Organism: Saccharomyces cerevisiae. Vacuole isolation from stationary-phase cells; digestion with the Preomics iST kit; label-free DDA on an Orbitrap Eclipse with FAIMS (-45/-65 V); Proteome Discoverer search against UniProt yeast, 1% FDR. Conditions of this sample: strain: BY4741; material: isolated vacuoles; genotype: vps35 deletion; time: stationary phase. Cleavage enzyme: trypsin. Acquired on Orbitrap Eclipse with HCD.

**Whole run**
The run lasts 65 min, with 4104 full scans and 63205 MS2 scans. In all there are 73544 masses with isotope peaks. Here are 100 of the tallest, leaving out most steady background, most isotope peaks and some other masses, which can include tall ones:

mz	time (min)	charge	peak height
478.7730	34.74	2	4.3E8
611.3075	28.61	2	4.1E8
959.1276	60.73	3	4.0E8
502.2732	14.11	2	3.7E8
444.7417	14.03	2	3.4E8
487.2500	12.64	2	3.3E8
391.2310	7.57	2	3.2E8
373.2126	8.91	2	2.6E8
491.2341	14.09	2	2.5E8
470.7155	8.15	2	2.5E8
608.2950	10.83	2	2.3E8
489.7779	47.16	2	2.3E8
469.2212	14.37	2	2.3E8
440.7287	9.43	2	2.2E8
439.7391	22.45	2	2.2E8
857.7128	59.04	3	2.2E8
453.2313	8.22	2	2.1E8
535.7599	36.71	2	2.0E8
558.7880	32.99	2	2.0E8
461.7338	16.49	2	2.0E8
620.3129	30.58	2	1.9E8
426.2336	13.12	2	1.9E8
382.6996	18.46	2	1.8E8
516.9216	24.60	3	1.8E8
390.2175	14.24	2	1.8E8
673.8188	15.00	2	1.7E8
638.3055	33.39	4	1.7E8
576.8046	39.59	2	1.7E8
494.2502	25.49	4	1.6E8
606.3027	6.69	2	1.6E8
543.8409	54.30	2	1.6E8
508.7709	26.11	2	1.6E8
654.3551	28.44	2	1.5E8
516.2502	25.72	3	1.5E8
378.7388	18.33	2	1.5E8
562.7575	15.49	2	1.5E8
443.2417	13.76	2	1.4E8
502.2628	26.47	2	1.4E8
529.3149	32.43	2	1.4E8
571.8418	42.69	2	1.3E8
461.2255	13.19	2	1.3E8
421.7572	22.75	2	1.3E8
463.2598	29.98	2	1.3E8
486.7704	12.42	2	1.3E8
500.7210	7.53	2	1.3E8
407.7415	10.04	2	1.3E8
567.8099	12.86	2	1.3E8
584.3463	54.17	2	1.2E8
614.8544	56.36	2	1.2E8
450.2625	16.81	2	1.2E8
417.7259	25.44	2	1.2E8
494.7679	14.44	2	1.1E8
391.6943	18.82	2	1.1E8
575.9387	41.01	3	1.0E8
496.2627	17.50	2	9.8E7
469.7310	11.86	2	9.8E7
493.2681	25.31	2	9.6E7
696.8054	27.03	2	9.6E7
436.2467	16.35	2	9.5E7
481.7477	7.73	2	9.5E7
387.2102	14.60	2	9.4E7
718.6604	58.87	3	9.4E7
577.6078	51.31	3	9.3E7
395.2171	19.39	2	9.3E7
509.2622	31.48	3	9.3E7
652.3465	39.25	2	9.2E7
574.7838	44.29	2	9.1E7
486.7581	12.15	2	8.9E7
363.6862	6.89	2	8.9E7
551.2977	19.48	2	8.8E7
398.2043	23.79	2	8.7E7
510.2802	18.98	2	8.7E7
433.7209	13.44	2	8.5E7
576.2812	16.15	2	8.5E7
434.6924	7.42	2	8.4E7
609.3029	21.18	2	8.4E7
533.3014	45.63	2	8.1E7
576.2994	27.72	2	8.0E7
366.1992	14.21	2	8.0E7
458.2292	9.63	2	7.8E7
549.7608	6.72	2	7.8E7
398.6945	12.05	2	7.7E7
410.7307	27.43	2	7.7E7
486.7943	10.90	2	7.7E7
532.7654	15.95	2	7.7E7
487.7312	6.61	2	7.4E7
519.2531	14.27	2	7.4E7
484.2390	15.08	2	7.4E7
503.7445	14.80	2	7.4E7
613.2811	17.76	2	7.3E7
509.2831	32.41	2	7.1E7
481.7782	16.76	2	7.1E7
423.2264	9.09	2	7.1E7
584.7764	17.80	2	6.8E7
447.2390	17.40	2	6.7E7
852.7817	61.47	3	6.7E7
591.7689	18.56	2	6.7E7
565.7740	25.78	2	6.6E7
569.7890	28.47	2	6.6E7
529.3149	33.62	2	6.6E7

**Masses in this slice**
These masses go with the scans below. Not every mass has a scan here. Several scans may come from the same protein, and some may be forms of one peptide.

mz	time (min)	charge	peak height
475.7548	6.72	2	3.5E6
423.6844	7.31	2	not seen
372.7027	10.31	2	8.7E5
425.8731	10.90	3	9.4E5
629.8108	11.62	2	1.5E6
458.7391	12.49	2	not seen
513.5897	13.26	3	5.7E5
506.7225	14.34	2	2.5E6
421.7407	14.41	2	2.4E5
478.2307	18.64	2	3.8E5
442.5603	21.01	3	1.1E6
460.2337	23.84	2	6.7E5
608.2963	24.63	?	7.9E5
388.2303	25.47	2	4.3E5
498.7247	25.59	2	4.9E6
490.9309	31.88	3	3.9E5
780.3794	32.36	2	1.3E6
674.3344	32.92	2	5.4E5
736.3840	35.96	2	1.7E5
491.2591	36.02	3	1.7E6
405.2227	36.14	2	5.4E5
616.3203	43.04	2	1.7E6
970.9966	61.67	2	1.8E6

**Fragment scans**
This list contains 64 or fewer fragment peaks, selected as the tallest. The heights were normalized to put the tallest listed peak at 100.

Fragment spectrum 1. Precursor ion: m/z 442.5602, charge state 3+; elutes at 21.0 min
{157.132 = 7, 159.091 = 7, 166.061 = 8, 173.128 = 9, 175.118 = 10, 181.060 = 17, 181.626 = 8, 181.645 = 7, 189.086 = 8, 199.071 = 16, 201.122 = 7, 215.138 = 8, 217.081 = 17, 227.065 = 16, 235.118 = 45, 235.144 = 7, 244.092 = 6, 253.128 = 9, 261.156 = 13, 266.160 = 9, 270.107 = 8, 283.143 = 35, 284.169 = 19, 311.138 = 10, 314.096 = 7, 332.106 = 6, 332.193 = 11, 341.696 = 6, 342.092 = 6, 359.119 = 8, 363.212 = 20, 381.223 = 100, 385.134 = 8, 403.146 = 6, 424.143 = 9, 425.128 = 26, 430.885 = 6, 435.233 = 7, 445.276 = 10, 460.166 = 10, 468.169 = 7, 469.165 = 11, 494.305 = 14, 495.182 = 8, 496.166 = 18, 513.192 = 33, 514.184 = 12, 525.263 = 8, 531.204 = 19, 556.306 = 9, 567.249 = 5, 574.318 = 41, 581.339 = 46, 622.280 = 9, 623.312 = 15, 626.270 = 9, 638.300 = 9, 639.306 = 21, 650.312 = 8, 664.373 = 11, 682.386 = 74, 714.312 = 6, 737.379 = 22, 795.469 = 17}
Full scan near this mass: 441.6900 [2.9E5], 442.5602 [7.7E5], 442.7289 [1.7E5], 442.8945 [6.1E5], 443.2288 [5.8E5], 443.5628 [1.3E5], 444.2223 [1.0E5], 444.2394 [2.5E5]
Assignments:
int(SL-CO)	173.13
int(TS)	189.09
int(DT-H2O)	199.07
int(SL)	201.12
int(LT)	215.14
int(DT)	217.08
b2-NH3	227.07
int(PH)	235.12
b2	244.09
y2-H2O	266.16
y2	284.17
int(DDT-H2O)	314.10
int(DDT)	332.11
y6++	341.70
b3-NH3	342.09
b3	359.12
y3-H2O	363.21
y3	381.22
int(DDTA)	403.15
int(SLPH)	435.23
b4	460.17
y4	494.31
b5-H2O	513.19
b5	531.20
y5	581.34
b6-H2O	626.27
y6-H2O	664.37
y6	682.39
y7	795.47
Leading candidate: QDDTALTSLPHK
Certainty: very high, 99%
Source protein: Putative metabolite transport protein YDL199C (YDL199C, Q12407)
Probably co-isolated: FYELANK, 2+, precursor 442.73. Ions: y2 261.16, b2 311.14, y3 332.19, y4 445.28, y5 574.32, y6 737.38

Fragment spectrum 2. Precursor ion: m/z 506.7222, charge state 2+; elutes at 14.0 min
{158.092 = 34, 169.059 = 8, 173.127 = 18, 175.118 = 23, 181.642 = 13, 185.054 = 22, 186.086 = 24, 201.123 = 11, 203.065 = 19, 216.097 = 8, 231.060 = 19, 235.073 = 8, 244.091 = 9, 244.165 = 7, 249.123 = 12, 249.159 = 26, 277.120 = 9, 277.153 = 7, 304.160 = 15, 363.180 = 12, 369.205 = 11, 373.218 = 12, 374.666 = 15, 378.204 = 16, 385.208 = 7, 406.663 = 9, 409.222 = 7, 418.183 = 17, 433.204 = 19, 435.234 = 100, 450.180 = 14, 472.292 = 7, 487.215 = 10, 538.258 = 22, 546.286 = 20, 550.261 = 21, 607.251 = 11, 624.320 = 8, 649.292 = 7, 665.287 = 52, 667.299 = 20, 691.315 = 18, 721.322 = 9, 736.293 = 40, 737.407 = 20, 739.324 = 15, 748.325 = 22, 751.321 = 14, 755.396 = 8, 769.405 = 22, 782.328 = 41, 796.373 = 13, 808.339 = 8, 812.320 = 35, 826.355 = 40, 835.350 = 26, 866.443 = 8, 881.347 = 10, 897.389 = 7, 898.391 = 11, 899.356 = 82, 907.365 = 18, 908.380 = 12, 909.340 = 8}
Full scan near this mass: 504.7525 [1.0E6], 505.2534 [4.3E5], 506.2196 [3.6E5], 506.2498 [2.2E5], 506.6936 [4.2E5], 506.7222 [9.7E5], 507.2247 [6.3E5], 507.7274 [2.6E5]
Assignments:
y1-NH3	158.09
a2	173.13
y1	175.12
b2	201.12
y6-CH4SO++	374.67
y6++	406.66
y7-CH4SO++	418.18
y3	435.23
y7++	450.18
y4	550.26
y5	665.29
y6-CH4SO	748.33
y6	812.32
y7-CH4SO	835.35
y7-H2O	881.35
y7	899.36
Leading candidate: LSM[Oxidation]DDPYR
Certainty: very high, 99%
Source protein: Putative metabolite transport protein YDL199C (YDL199C, Q12407)

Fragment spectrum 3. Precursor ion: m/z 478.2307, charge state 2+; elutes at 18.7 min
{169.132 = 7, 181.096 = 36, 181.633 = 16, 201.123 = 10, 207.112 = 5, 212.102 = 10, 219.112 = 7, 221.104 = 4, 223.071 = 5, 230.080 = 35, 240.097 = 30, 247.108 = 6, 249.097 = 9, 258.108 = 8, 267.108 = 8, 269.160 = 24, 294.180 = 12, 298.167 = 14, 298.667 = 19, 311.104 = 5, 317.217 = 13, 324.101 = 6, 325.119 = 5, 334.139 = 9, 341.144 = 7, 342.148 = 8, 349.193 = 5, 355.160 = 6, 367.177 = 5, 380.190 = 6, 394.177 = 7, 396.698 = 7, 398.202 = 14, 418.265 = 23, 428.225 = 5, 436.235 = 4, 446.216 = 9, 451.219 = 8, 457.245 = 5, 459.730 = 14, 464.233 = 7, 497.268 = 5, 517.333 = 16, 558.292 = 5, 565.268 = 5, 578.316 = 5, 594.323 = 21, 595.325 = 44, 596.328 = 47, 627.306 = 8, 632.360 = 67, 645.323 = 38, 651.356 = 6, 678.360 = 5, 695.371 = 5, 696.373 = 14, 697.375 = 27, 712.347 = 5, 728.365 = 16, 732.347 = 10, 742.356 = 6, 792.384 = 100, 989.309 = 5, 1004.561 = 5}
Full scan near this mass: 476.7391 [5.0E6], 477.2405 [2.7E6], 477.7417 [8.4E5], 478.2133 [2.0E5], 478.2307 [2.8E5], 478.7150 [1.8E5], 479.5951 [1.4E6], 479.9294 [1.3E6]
Assignments:
y4-NH3++	201.12
y3	317.22
b2	324.10
y7++	396.70
y4	418.27
y5	517.33
y6	632.36
y7	792.38
Leading candidate: YC[Carbamidomethyl]DVTGLK
Certainty: very high, 99%
Source protein: Chromatin-remodeling complex subunit IES6 (IES6, P32617)

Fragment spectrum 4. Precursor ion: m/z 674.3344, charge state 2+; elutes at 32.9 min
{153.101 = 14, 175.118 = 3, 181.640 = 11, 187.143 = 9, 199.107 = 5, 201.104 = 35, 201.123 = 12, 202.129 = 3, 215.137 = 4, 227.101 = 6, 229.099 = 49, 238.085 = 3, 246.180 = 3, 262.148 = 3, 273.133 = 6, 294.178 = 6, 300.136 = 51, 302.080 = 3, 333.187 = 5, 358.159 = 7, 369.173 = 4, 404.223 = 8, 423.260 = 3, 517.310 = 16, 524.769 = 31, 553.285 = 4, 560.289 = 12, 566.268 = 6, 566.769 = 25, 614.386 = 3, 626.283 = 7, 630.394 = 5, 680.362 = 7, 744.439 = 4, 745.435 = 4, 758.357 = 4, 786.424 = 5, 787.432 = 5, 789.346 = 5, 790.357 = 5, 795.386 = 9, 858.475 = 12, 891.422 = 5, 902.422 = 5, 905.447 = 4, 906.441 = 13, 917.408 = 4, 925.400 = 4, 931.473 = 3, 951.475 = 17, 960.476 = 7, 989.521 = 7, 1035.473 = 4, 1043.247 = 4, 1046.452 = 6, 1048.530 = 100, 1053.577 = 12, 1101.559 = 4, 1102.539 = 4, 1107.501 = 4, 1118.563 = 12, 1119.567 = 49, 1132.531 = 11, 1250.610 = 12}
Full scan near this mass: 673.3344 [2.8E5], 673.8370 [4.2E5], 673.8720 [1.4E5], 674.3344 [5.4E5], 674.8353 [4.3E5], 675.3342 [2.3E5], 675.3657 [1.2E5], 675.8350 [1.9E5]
Assignments:
a2	201.10
b2	229.10
b3	300.14
y3	423.26
y9++	524.77
b6	553.29
y10++	560.29
y5	680.36
y6	795.39
b9	925.40
y8	951.48
y9	1048.53
y10-H2O	1101.56
y10-NH3	1102.54
y10	1119.57
y11	1250.61
Leading candidate: PMAPGVDQEYLK
Certainty: very high, 99%
Source protein: Chromatin-remodeling complex subunit IES6 (IES6, P32617)

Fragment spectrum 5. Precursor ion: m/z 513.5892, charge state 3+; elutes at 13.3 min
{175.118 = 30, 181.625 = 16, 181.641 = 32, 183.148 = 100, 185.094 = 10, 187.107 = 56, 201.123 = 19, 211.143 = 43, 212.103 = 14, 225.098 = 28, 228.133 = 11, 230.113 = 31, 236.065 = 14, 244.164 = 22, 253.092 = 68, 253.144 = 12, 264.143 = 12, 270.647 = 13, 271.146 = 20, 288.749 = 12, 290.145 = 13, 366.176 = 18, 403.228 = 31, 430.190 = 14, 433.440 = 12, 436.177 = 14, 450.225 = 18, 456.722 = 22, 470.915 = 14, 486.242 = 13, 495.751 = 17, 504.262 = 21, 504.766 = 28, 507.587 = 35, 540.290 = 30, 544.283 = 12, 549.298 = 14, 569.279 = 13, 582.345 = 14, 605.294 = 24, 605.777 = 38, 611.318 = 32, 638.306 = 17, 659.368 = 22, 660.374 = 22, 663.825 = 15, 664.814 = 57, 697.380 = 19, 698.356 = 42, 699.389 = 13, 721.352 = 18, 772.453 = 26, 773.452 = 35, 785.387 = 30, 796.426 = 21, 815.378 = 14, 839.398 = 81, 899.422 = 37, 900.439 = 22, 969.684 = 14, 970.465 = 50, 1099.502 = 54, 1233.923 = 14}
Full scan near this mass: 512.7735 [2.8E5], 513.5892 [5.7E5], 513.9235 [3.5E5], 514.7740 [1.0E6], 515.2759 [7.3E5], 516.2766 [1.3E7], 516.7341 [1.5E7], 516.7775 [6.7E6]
Assignments:
y1	175.12
a2	183.15
b2	211.14
int(TQ-H2O)	212.10
int(TQ)	230.11
y4++	270.65
y2	290.15
int(HID)	366.18
y3	403.23
int(TQEA)	430.19
y8++	450.23
parent-H2O+++	507.59
y4	540.29
y11-NH3++	605.78
y5	611.32
y12++	664.81
y6	698.36
y13++	721.35
y7	785.39
y8	899.42
y9	970.47
y10	1099.50
Leading candidate: PLTQEANSSAHIDR
Certainty: very high, 99%
Source protein: Putative metabolite transport protein YDL199C (YDL199C, Q12407)

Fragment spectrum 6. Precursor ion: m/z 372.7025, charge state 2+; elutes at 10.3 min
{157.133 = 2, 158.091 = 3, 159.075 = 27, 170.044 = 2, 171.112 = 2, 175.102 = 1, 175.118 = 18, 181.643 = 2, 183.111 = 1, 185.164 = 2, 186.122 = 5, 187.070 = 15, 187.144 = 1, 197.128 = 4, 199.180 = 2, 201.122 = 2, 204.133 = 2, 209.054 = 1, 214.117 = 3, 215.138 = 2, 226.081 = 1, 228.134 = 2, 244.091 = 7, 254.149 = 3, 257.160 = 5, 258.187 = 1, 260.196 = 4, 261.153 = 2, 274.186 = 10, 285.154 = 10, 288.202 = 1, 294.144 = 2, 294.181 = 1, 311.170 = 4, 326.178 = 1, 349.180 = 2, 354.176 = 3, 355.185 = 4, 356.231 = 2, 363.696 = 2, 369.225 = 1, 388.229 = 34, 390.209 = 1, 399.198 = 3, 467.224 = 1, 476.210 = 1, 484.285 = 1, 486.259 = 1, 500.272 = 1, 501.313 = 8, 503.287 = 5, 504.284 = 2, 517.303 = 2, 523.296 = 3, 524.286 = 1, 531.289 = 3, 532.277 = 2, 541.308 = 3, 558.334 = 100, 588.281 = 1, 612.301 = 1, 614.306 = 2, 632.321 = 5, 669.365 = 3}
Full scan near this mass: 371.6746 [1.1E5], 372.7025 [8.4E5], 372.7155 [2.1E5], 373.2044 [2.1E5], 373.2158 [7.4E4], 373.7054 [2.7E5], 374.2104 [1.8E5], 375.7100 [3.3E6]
Assignments:
y1-NH3	158.09
a2	159.08
int(GI)	171.11
y1	175.12
int(NV-CO)	186.12
b2	187.07
int(NV)	214.12
b3-H2O	226.08
int(IN)	228.13
b3	244.09
y2-NH3	257.16
y2	274.19
int(GIN)	285.15
parent-H2O++	363.70
y3	388.23
y4-NH3	484.29
y4	501.31
y5-NH3	541.31
y5	558.33
y6-H2O	669.37
Leading candidate: GEGINVR
Certainty: very high, 99%
Source protein: Nucleoporin NUP116/NSP116 (NUP116, Q02630) (or a close relative)

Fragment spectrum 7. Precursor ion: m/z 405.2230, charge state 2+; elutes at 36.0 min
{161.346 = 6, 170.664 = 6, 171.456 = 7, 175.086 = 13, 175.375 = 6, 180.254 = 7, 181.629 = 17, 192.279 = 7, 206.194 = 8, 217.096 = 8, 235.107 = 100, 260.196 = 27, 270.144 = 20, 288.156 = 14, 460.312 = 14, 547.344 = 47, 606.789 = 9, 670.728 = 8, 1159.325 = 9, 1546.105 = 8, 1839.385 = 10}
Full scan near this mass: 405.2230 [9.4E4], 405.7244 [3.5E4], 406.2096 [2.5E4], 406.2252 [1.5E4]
Assignments:
a2	235.11
y2	260.20
int(SSI-H2O)	270.14
int(SSI)	288.16
y4	460.31
y5	547.34
Leading candidate: DFSSIIK
Certainty: high, 95%
Source protein: Putative metabolite transport protein YDL199C (YDL199C, Q12407)

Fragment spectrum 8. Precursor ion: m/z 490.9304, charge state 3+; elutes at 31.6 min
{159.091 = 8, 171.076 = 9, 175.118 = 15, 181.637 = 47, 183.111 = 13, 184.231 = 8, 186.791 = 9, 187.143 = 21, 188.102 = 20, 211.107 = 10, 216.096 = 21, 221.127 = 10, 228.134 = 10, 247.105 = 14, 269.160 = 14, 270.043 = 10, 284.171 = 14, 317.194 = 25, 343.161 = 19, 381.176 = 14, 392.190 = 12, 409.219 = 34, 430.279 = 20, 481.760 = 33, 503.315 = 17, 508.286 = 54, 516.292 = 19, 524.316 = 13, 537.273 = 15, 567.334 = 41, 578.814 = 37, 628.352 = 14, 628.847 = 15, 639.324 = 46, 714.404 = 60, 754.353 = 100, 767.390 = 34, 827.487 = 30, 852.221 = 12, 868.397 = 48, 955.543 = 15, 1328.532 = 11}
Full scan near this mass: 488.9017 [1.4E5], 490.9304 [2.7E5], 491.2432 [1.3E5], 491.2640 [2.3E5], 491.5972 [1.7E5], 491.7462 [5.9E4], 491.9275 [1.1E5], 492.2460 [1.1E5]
Assignments:
y1	175.12
a2	188.10
b2	216.10
y5++	284.17
y3	317.19
y4	430.28
y5	567.33
y11++	578.81
y12++	628.35
y6	714.40
y7	827.49
y9	955.54
Leading candidate: NTVSNGALFHIAAR
Certainty: very high, 99%
Source protein: Mannan endo-1,6-alpha-mannosidase DCW1 (DCW1, P36091)
Probably co-isolated: LNDMVSFR, 2+, precursor 491.24. Ions: b2 228.13, b3 343.16, y3 409.22, y4 508.29, y5 639.32, y6 754.35, y7 868.40

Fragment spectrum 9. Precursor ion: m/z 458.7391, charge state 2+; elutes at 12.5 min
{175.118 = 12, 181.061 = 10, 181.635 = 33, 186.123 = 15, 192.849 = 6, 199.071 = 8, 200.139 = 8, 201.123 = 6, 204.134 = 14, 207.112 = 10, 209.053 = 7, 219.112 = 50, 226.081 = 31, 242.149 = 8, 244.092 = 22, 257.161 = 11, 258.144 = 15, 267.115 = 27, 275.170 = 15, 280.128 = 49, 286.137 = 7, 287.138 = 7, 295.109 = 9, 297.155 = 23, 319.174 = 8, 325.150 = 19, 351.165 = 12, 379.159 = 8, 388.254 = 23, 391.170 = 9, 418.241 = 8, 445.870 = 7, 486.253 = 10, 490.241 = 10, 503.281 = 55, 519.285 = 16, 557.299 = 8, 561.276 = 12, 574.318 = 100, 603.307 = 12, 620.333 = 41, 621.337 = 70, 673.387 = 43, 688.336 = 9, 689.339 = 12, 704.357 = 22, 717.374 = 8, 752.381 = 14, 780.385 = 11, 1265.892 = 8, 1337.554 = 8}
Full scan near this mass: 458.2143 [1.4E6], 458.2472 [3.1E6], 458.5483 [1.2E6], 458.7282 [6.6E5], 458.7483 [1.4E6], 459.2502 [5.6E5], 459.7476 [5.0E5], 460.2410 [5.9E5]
Assignments:
b2-H2O	226.08
b2	244.09
y2-H2O	257.16
y2-NH3	258.14
y2	275.17
int(VAD)	286.14
b3-H2O	325.15
y3	388.25
y4-NH3	486.25
y4	503.28
y5	574.32
y6	673.39
Leading candidate: ENVADLQK
Certainty: very high, 99%
Source protein: Nucleoporin NUP116/NSP116 (NUP116, Q02630)

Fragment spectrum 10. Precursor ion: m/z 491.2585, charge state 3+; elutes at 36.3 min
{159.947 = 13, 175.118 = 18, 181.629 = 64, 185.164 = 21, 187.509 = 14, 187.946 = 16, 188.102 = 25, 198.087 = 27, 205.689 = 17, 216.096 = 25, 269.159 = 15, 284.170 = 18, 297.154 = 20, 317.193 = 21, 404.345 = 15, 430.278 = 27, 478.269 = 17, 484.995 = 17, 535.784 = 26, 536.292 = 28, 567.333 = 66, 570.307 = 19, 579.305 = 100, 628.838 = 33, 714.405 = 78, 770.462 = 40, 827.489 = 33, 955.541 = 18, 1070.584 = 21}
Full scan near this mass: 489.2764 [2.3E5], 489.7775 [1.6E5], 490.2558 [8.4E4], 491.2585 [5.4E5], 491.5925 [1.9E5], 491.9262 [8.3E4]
Against scan 8, this peptide measures about 0.98 Da heavier. The peaks in common include that scan's y1, y3, y4, y5, y5++, y6, y7 and y9. Moved by the same mass, divided by the ion's charge: scan 8's y11++ to 579.31, y12++ to 628.84.
Assignments:
y1	175.12
a2	188.10
b2-H2O	198.09
b2	216.10
y5++	284.17
b3-H2O	297.15
y3	317.19
y4	430.28
y9++	478.27
y10++	535.78
y5	567.33
y11-H2O++	570.31
y11++	579.31
y12++	628.84
y6	714.41
y7	827.49
y9	955.54
y10	1070.58
Leading candidate: NTVSN[Deamidated]GALFHIAAR
Certainty: very high, 99%
Source protein: Mannan endo-1,6-alpha-mannosidase DCW1 (DCW1, P36091)

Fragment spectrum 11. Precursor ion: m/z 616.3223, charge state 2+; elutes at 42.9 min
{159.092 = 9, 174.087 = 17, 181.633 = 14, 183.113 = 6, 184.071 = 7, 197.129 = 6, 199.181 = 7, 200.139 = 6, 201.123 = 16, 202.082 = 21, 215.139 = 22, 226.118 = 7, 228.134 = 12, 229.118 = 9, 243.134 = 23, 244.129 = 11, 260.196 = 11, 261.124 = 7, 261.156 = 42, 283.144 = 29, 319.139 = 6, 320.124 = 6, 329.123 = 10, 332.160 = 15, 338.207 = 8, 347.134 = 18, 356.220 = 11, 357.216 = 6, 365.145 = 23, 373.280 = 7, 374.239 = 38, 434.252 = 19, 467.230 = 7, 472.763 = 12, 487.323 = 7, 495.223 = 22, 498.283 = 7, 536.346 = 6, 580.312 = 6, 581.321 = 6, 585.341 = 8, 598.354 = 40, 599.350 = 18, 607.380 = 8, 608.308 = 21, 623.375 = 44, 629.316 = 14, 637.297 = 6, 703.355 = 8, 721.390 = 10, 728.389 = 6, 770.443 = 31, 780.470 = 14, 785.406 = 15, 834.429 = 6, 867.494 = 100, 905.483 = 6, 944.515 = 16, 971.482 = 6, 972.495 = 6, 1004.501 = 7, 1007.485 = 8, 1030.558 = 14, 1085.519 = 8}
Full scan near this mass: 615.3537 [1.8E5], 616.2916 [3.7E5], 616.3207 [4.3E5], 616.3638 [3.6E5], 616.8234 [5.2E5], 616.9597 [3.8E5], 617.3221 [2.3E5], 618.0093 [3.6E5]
Assignments:
a2	174.09
b2-H2O	184.07
b2	202.08
y2	260.20
int(PYA)	332.16
b3-H2O	347.13
b3	365.15
y3	373.28
y7++	434.25
int(YPYA)	495.22
y4	536.35
y5	607.38
int(PYAYI)	608.31
int(PYAYIL)	721.39
y6	770.44
y7	867.49
y8	1030.56
b9	1085.52
Leading candidate: NSYPYAYILK
Certainty: very high, 99%
Source protein: Putative metabolite transport protein YDL199C (YDL199C, Q12407)

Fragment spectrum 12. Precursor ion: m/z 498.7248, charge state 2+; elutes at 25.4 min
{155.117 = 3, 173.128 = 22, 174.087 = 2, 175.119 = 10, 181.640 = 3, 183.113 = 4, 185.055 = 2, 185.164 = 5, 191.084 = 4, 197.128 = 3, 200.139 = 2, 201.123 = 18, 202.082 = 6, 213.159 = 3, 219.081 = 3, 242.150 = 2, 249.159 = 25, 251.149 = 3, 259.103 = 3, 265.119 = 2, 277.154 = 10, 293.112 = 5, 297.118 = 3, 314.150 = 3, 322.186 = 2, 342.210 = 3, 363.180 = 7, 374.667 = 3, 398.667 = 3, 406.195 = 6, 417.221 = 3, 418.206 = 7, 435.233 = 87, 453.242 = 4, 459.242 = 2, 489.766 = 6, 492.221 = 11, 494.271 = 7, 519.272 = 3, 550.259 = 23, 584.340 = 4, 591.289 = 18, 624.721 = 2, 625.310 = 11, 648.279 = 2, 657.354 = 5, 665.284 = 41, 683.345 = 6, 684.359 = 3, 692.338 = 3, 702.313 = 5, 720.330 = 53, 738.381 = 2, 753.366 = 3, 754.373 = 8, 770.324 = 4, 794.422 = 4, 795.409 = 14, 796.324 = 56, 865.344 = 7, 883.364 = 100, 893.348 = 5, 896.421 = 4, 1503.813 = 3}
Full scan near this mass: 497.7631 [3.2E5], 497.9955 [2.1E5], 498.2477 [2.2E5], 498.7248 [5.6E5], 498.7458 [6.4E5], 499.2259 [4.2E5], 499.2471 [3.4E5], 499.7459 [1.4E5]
Relative to scan 2, the neutral mass is about 15.99 Da lighter. The peaks in common include that scan's b2, y1, y3, y4 and y5. Moved by the same mass, divided by the ion's charge: scan 2's y6 to 796.32, y6++ to 398.67, y7 to 883.36.
Assignments:
a2	173.13
y1	175.12
b2-H2O	183.11
int(SM-CO)	191.08
b2	201.12
int(SM)	219.08
b3-H2O	314.15
y6++	398.67
y3-H2O	417.22
y3-NH3	418.21
y3	435.23
y4	550.26
y5	665.28
y6	796.32
y7-H2O	865.34
y7	883.36
Leading candidate: LSMDDPYR
Certainty: very high, 99%
Source protein: Putative metabolite transport protein YDL199C (YDL199C, Q12407)

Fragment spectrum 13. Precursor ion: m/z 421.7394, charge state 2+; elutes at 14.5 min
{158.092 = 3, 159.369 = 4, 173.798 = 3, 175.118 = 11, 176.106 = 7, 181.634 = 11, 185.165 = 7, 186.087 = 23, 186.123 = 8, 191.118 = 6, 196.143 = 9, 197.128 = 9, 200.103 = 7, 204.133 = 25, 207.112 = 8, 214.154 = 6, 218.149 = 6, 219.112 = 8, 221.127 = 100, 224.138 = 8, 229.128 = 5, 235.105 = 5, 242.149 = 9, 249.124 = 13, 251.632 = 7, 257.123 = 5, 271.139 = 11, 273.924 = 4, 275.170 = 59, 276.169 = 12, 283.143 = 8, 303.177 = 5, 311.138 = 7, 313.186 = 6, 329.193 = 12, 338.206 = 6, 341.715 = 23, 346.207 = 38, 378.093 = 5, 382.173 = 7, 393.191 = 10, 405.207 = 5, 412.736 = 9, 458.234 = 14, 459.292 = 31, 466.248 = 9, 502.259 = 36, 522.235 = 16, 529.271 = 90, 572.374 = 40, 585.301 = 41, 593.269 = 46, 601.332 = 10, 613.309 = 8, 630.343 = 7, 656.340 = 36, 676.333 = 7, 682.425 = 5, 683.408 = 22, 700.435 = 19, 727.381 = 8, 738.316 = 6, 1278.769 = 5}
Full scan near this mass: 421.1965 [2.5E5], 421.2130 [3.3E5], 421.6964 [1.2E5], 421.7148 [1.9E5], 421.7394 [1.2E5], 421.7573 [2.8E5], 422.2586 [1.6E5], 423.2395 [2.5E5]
Assignments:
y1-NH3	158.09
y1	175.12
a2	214.15
b2-H2O	224.14
b2	242.15
y4++	251.63
y2	276.17
y3	405.21
parent-H2O++	412.74
y4	502.26
y5	601.33
Leading candidate: QLVPETR
Certainty: moderate, 75%
Source protein: Mannan endo-1,6-alpha-mannosidase DCW1 (DCW1, P36091), if the peptide is right

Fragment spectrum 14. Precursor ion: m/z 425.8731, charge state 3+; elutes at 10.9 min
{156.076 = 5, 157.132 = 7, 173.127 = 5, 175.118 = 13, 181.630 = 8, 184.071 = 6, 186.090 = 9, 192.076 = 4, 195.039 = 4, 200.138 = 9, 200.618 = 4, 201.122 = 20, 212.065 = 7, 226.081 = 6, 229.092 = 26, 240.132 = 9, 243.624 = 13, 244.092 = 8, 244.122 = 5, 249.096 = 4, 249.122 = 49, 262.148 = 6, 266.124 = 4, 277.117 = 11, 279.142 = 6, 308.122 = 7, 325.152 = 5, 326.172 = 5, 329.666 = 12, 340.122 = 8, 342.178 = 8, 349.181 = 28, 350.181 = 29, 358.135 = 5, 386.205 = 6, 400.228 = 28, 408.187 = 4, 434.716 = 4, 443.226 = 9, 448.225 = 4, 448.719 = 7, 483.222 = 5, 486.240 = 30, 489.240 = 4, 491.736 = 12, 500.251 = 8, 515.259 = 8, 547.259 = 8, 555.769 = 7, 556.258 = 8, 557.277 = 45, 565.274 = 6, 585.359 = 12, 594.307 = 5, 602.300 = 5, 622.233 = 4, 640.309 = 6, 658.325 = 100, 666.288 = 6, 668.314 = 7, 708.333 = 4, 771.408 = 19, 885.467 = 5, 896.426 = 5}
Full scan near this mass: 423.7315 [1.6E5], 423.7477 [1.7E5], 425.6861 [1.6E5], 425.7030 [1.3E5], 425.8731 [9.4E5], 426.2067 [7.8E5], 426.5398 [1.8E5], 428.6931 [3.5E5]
Assignments:
y1	175.12
int(EN-H2O)	226.08
int(NN)	229.09
y4++	243.62
int(EN)	244.09
a2	249.12
y2	262.15
b2	277.12
y5++	279.14
y6++	329.67
int(ENN-H2O)	340.12
int(NNI)	342.18
y3	349.18
int(ENN)	358.14
y7++	386.21
y8-NH3++	434.72
y8++	443.23
y4	486.24
y9-NH3++	491.74
y9++	500.25
y10-H2O++	555.77
y10-NH3++	556.26
y5	557.28
y6-H2O	640.31
y6	658.33
y7	771.41
Leading candidate: FENNITAHSSR
Certainty: very high, 99%
Source protein: Putative metabolite transport protein YDL199C (YDL199C, Q12407)

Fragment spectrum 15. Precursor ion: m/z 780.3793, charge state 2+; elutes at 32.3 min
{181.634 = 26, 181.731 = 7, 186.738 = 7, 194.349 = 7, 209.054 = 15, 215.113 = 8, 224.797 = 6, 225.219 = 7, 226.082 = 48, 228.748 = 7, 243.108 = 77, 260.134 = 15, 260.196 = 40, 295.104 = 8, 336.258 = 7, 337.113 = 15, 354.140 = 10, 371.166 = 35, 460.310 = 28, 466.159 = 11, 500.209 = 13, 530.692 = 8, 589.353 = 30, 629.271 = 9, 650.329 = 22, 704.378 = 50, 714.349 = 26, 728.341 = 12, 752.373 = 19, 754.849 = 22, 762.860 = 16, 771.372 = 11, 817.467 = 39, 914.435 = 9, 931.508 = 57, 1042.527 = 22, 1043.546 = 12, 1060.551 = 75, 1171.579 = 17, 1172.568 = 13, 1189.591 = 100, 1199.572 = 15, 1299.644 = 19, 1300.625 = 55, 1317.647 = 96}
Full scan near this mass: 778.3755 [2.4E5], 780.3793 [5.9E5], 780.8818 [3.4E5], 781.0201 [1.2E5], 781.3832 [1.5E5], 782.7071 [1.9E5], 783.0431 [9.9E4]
Assignments:
a2	215.11
b2-NH3	226.08
b2	243.11
y2	260.20
b3-NH3	354.14
b3	371.17
y4	460.31
b4	500.21
y5	589.35
y11-H2O++	650.33
y6	704.38
y12-H2O++	714.35
parent-H2O++	771.37
y7	817.47
y8	931.51
y9	1060.55
y10-H2O	1171.58
y10-NH3	1172.57
y10	1189.59
y11-H2O	1299.64
y11-NH3	1300.63
y11	1317.65
Leading candidate: NQQEENLDESILK
Certainty: very high, 99%
Source protein: Nucleoporin NUP116/NSP116 (NUP116, Q02630)

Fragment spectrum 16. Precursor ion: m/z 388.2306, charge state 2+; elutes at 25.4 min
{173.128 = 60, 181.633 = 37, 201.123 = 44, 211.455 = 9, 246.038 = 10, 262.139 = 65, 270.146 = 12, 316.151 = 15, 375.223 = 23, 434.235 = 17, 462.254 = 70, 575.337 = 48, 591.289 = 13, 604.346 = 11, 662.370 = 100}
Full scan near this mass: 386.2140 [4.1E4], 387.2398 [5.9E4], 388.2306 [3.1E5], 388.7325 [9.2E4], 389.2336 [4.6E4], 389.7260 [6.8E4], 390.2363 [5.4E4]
Assignments:
a2	173.13
b2	201.12
y2	262.14
int(SID)	316.15
y3	375.22
y4	462.25
y5	575.34
y6	662.37
Leading candidate: LSISIDK
Certainty: very high, 99%
Source protein: Nucleoporin NUP116/NSP116 (NUP116, Q02630)

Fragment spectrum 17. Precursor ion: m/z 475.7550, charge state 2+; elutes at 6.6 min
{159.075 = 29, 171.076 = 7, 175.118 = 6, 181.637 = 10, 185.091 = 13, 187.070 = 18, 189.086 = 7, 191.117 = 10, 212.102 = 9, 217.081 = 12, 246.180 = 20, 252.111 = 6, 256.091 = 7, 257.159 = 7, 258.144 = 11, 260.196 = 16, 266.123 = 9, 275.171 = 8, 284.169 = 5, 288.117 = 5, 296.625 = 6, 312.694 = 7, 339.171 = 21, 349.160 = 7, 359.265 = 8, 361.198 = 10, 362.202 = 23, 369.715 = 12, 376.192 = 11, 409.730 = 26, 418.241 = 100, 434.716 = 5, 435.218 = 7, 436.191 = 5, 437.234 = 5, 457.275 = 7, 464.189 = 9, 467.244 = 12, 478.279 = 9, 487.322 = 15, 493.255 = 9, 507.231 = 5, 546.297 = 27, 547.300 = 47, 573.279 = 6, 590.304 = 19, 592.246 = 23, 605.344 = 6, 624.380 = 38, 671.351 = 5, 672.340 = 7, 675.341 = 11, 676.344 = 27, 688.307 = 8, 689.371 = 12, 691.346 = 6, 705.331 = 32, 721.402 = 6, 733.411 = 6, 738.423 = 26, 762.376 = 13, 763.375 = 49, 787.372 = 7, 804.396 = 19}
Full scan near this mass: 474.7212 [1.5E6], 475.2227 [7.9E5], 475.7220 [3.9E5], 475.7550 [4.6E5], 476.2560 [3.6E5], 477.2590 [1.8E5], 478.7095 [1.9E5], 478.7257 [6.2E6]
Assignments:
a2	185.09
int(PN)	212.10
y2	246.18
int(NH)	252.11
int(HQ)	266.12
b5++	296.63
y5++	312.69
int(PNH)	349.16
y3	359.27
y6-NH3++	361.20
y6++	369.72
y7-NH3++	409.73
y7++	418.24
a4	436.19
b4	464.19
parent-NH3++	467.24
int(HQLV)	478.28
y4	487.32
int(PNHQL)	590.30
b5	592.25
y5	624.38
b6-NH3	688.31
int(PNHQLV)	689.37
b6	705.33
y6-NH3	721.40
y6	738.42
b7-NH3	787.37
b7	804.40
Leading candidate: DPNHQLVK
Certainty: very high, 99%
Source protein: Nucleoporin NUP116/NSP116 (NUP116, Q02630)

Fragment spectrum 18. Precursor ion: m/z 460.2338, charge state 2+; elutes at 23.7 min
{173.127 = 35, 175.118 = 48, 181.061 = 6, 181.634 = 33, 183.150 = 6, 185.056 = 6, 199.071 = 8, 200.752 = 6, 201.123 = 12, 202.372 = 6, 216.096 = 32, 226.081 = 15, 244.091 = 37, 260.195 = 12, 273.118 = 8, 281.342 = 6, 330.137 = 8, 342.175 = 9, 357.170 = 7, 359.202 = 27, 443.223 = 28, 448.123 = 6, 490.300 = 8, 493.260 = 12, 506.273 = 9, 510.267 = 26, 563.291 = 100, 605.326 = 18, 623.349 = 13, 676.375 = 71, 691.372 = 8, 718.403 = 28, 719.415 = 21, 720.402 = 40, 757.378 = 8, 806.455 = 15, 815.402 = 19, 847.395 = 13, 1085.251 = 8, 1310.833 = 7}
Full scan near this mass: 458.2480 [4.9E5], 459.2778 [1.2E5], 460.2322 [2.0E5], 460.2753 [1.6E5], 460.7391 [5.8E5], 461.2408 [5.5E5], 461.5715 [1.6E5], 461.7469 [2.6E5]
Assignments:
y1	175.12
a2	216.10
b2-H2O	226.08
b2	244.09
y3-NH3	342.18
y3	359.20
y4	506.27
y5	563.29
y6	676.38
Leading candidate: NEIGFPSR
Certainty: very high, 99%
Source protein: Chromatin-remodeling complex subunit IES6 (IES6, P32617)

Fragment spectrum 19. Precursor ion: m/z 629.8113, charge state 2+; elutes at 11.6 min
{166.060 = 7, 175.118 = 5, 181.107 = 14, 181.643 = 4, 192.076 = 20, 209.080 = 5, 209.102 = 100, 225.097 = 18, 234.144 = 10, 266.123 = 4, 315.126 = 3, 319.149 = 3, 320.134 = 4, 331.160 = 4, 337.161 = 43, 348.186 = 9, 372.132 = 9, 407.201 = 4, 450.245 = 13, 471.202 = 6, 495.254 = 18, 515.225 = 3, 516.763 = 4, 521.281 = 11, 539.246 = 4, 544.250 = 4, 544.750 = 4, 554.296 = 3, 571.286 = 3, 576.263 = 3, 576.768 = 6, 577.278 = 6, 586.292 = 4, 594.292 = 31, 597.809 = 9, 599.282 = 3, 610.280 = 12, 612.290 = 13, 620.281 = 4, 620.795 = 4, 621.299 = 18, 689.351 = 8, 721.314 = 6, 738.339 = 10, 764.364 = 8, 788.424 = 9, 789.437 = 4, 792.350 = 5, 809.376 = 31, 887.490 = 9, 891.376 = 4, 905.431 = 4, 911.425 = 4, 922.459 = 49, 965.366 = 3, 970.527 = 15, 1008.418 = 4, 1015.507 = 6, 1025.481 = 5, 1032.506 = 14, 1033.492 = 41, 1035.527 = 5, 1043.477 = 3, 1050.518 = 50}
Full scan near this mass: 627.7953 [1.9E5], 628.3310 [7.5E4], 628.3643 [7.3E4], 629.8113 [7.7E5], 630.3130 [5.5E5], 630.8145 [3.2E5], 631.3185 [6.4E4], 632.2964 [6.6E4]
Assignments:
a2	181.11
b2	209.10
y2	234.14
int(HQ)	266.12
int(AQD)	315.13
b3-H2O	319.15
b3-NH3	320.13
y3-NH3	331.16
b3	337.16
y3	348.19
b4	450.25
y4	495.25
b5	521.28
y10++	594.29
y5	610.28
parent-NH3++	621.30
y6-NH3	721.31
y6	738.34
b7	764.36
y7-NH3	792.35
y7	809.38
y8-NH3	905.43
b8	911.43
y8	922.46
b9	1025.48
y9-H2O	1032.51
y9-NH3	1033.49
y9	1050.52
Leading candidate: AHQLAQDFNSK
Certainty: very high, 99%
Source protein: Putative metabolite transport protein YDL199C (YDL199C, Q12407)

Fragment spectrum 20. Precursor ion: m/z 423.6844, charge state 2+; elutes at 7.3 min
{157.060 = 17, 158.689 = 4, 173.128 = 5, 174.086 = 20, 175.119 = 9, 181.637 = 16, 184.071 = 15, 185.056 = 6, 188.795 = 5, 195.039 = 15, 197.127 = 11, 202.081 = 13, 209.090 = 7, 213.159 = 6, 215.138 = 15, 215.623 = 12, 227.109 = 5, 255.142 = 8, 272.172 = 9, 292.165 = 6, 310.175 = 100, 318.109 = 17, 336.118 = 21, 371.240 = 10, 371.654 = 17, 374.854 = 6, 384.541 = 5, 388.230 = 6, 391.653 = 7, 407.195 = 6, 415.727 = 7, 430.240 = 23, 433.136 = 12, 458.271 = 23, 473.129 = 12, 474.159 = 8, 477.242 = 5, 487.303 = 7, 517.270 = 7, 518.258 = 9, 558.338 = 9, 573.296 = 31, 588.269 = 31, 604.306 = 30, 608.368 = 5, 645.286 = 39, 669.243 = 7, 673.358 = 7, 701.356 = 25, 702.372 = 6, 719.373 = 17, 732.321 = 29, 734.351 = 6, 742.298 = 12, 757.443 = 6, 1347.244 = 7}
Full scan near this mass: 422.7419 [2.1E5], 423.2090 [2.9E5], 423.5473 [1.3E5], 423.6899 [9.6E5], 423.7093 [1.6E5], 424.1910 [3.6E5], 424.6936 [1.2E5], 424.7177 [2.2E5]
Assignments:
a2	174.09
b2-H2O	184.07
b2-NH3	185.06
b2	202.08
y2-H2O	292.17
y2	310.18
int(GYD)	336.12
y3-H2O	407.20
y4	588.27
y5	645.29
y6	732.32
Leading candidate: NSGYDYK
Certainty: high, 95%
Source protein: Mannan endo-1,6-alpha-mannosidase DCW1 (DCW1, P36091)

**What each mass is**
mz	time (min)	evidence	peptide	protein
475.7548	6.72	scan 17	DPNHQLVK	NUP116
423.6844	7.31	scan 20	NSGYDYK	DCW1
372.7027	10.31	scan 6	GEGINVR	NUP116 (or a close relative)
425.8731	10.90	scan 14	FENNITAHSSR	YDL199C
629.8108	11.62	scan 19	AHQLAQDFNSK	YDL199C
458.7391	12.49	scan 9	ENVADLQK	NUP116
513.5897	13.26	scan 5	PLTQEANSSAHIDR	YDL199C
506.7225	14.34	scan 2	LSM[Oxidation]DDPYR	YDL199C
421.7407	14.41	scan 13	QLVPETR (uncertain)	DCW1, if the peptide is right
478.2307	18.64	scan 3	YC[Carbamidomethyl]DVTGLK	IES6
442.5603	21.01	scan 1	QDDTALTSLPHK	YDL199C
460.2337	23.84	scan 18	NEIGFPSR	IES6
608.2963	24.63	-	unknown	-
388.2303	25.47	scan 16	LSISIDK	NUP116
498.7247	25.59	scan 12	LSMDDPYR	YDL199C
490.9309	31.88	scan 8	NTVSNGALFHIAAR	DCW1
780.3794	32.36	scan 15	NQQEENLDESILK	NUP116
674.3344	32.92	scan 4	PMAPGVDQEYLK	IES6
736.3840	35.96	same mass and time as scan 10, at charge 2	NTVSN[Deamidated]GALFHIAAR	DCW1
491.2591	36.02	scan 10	NTVSN[Deamidated]GALFHIAAR	DCW1
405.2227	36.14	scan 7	DFSSIIK	YDL199C
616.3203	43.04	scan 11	NSYPYAYILK	YDL199C
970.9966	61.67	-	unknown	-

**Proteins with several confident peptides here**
- Scans 1, 2, 5, 7, 11, 12, 14 and 19: 7 peptides of Putative metabolite transport protein YDL199C (YDL199C, Q12407). These scans cover residues 13-49, 56-66, 89-96 and 357-373 of its 687 residues.
- Scans 3, 4 and 18: 3 peptides of Chromatin-remodeling complex subunit IES6 (IES6, P32617). These scans cover residues 40-47, 115-122 and 146-157 of its 166 residues.
- Scans 6, 9, 15, 16 and 17: 5 peptides of Nucleoporin NUP116/NSP116 (NUP116, Q02630). These scans cover residues 815-821, 830-842, 936-943, 1044-1050 and 1071-1078 of its 1113 residues. 1 of the peptides could also come from a close relative.
- Scans 8, 10 and 20: 2 peptides of Mannan endo-1,6-alpha-mannosidase DCW1 (DCW1, P36091). These scans cover residues 176-196 of its 449 residues. Scan 13 may belong here too.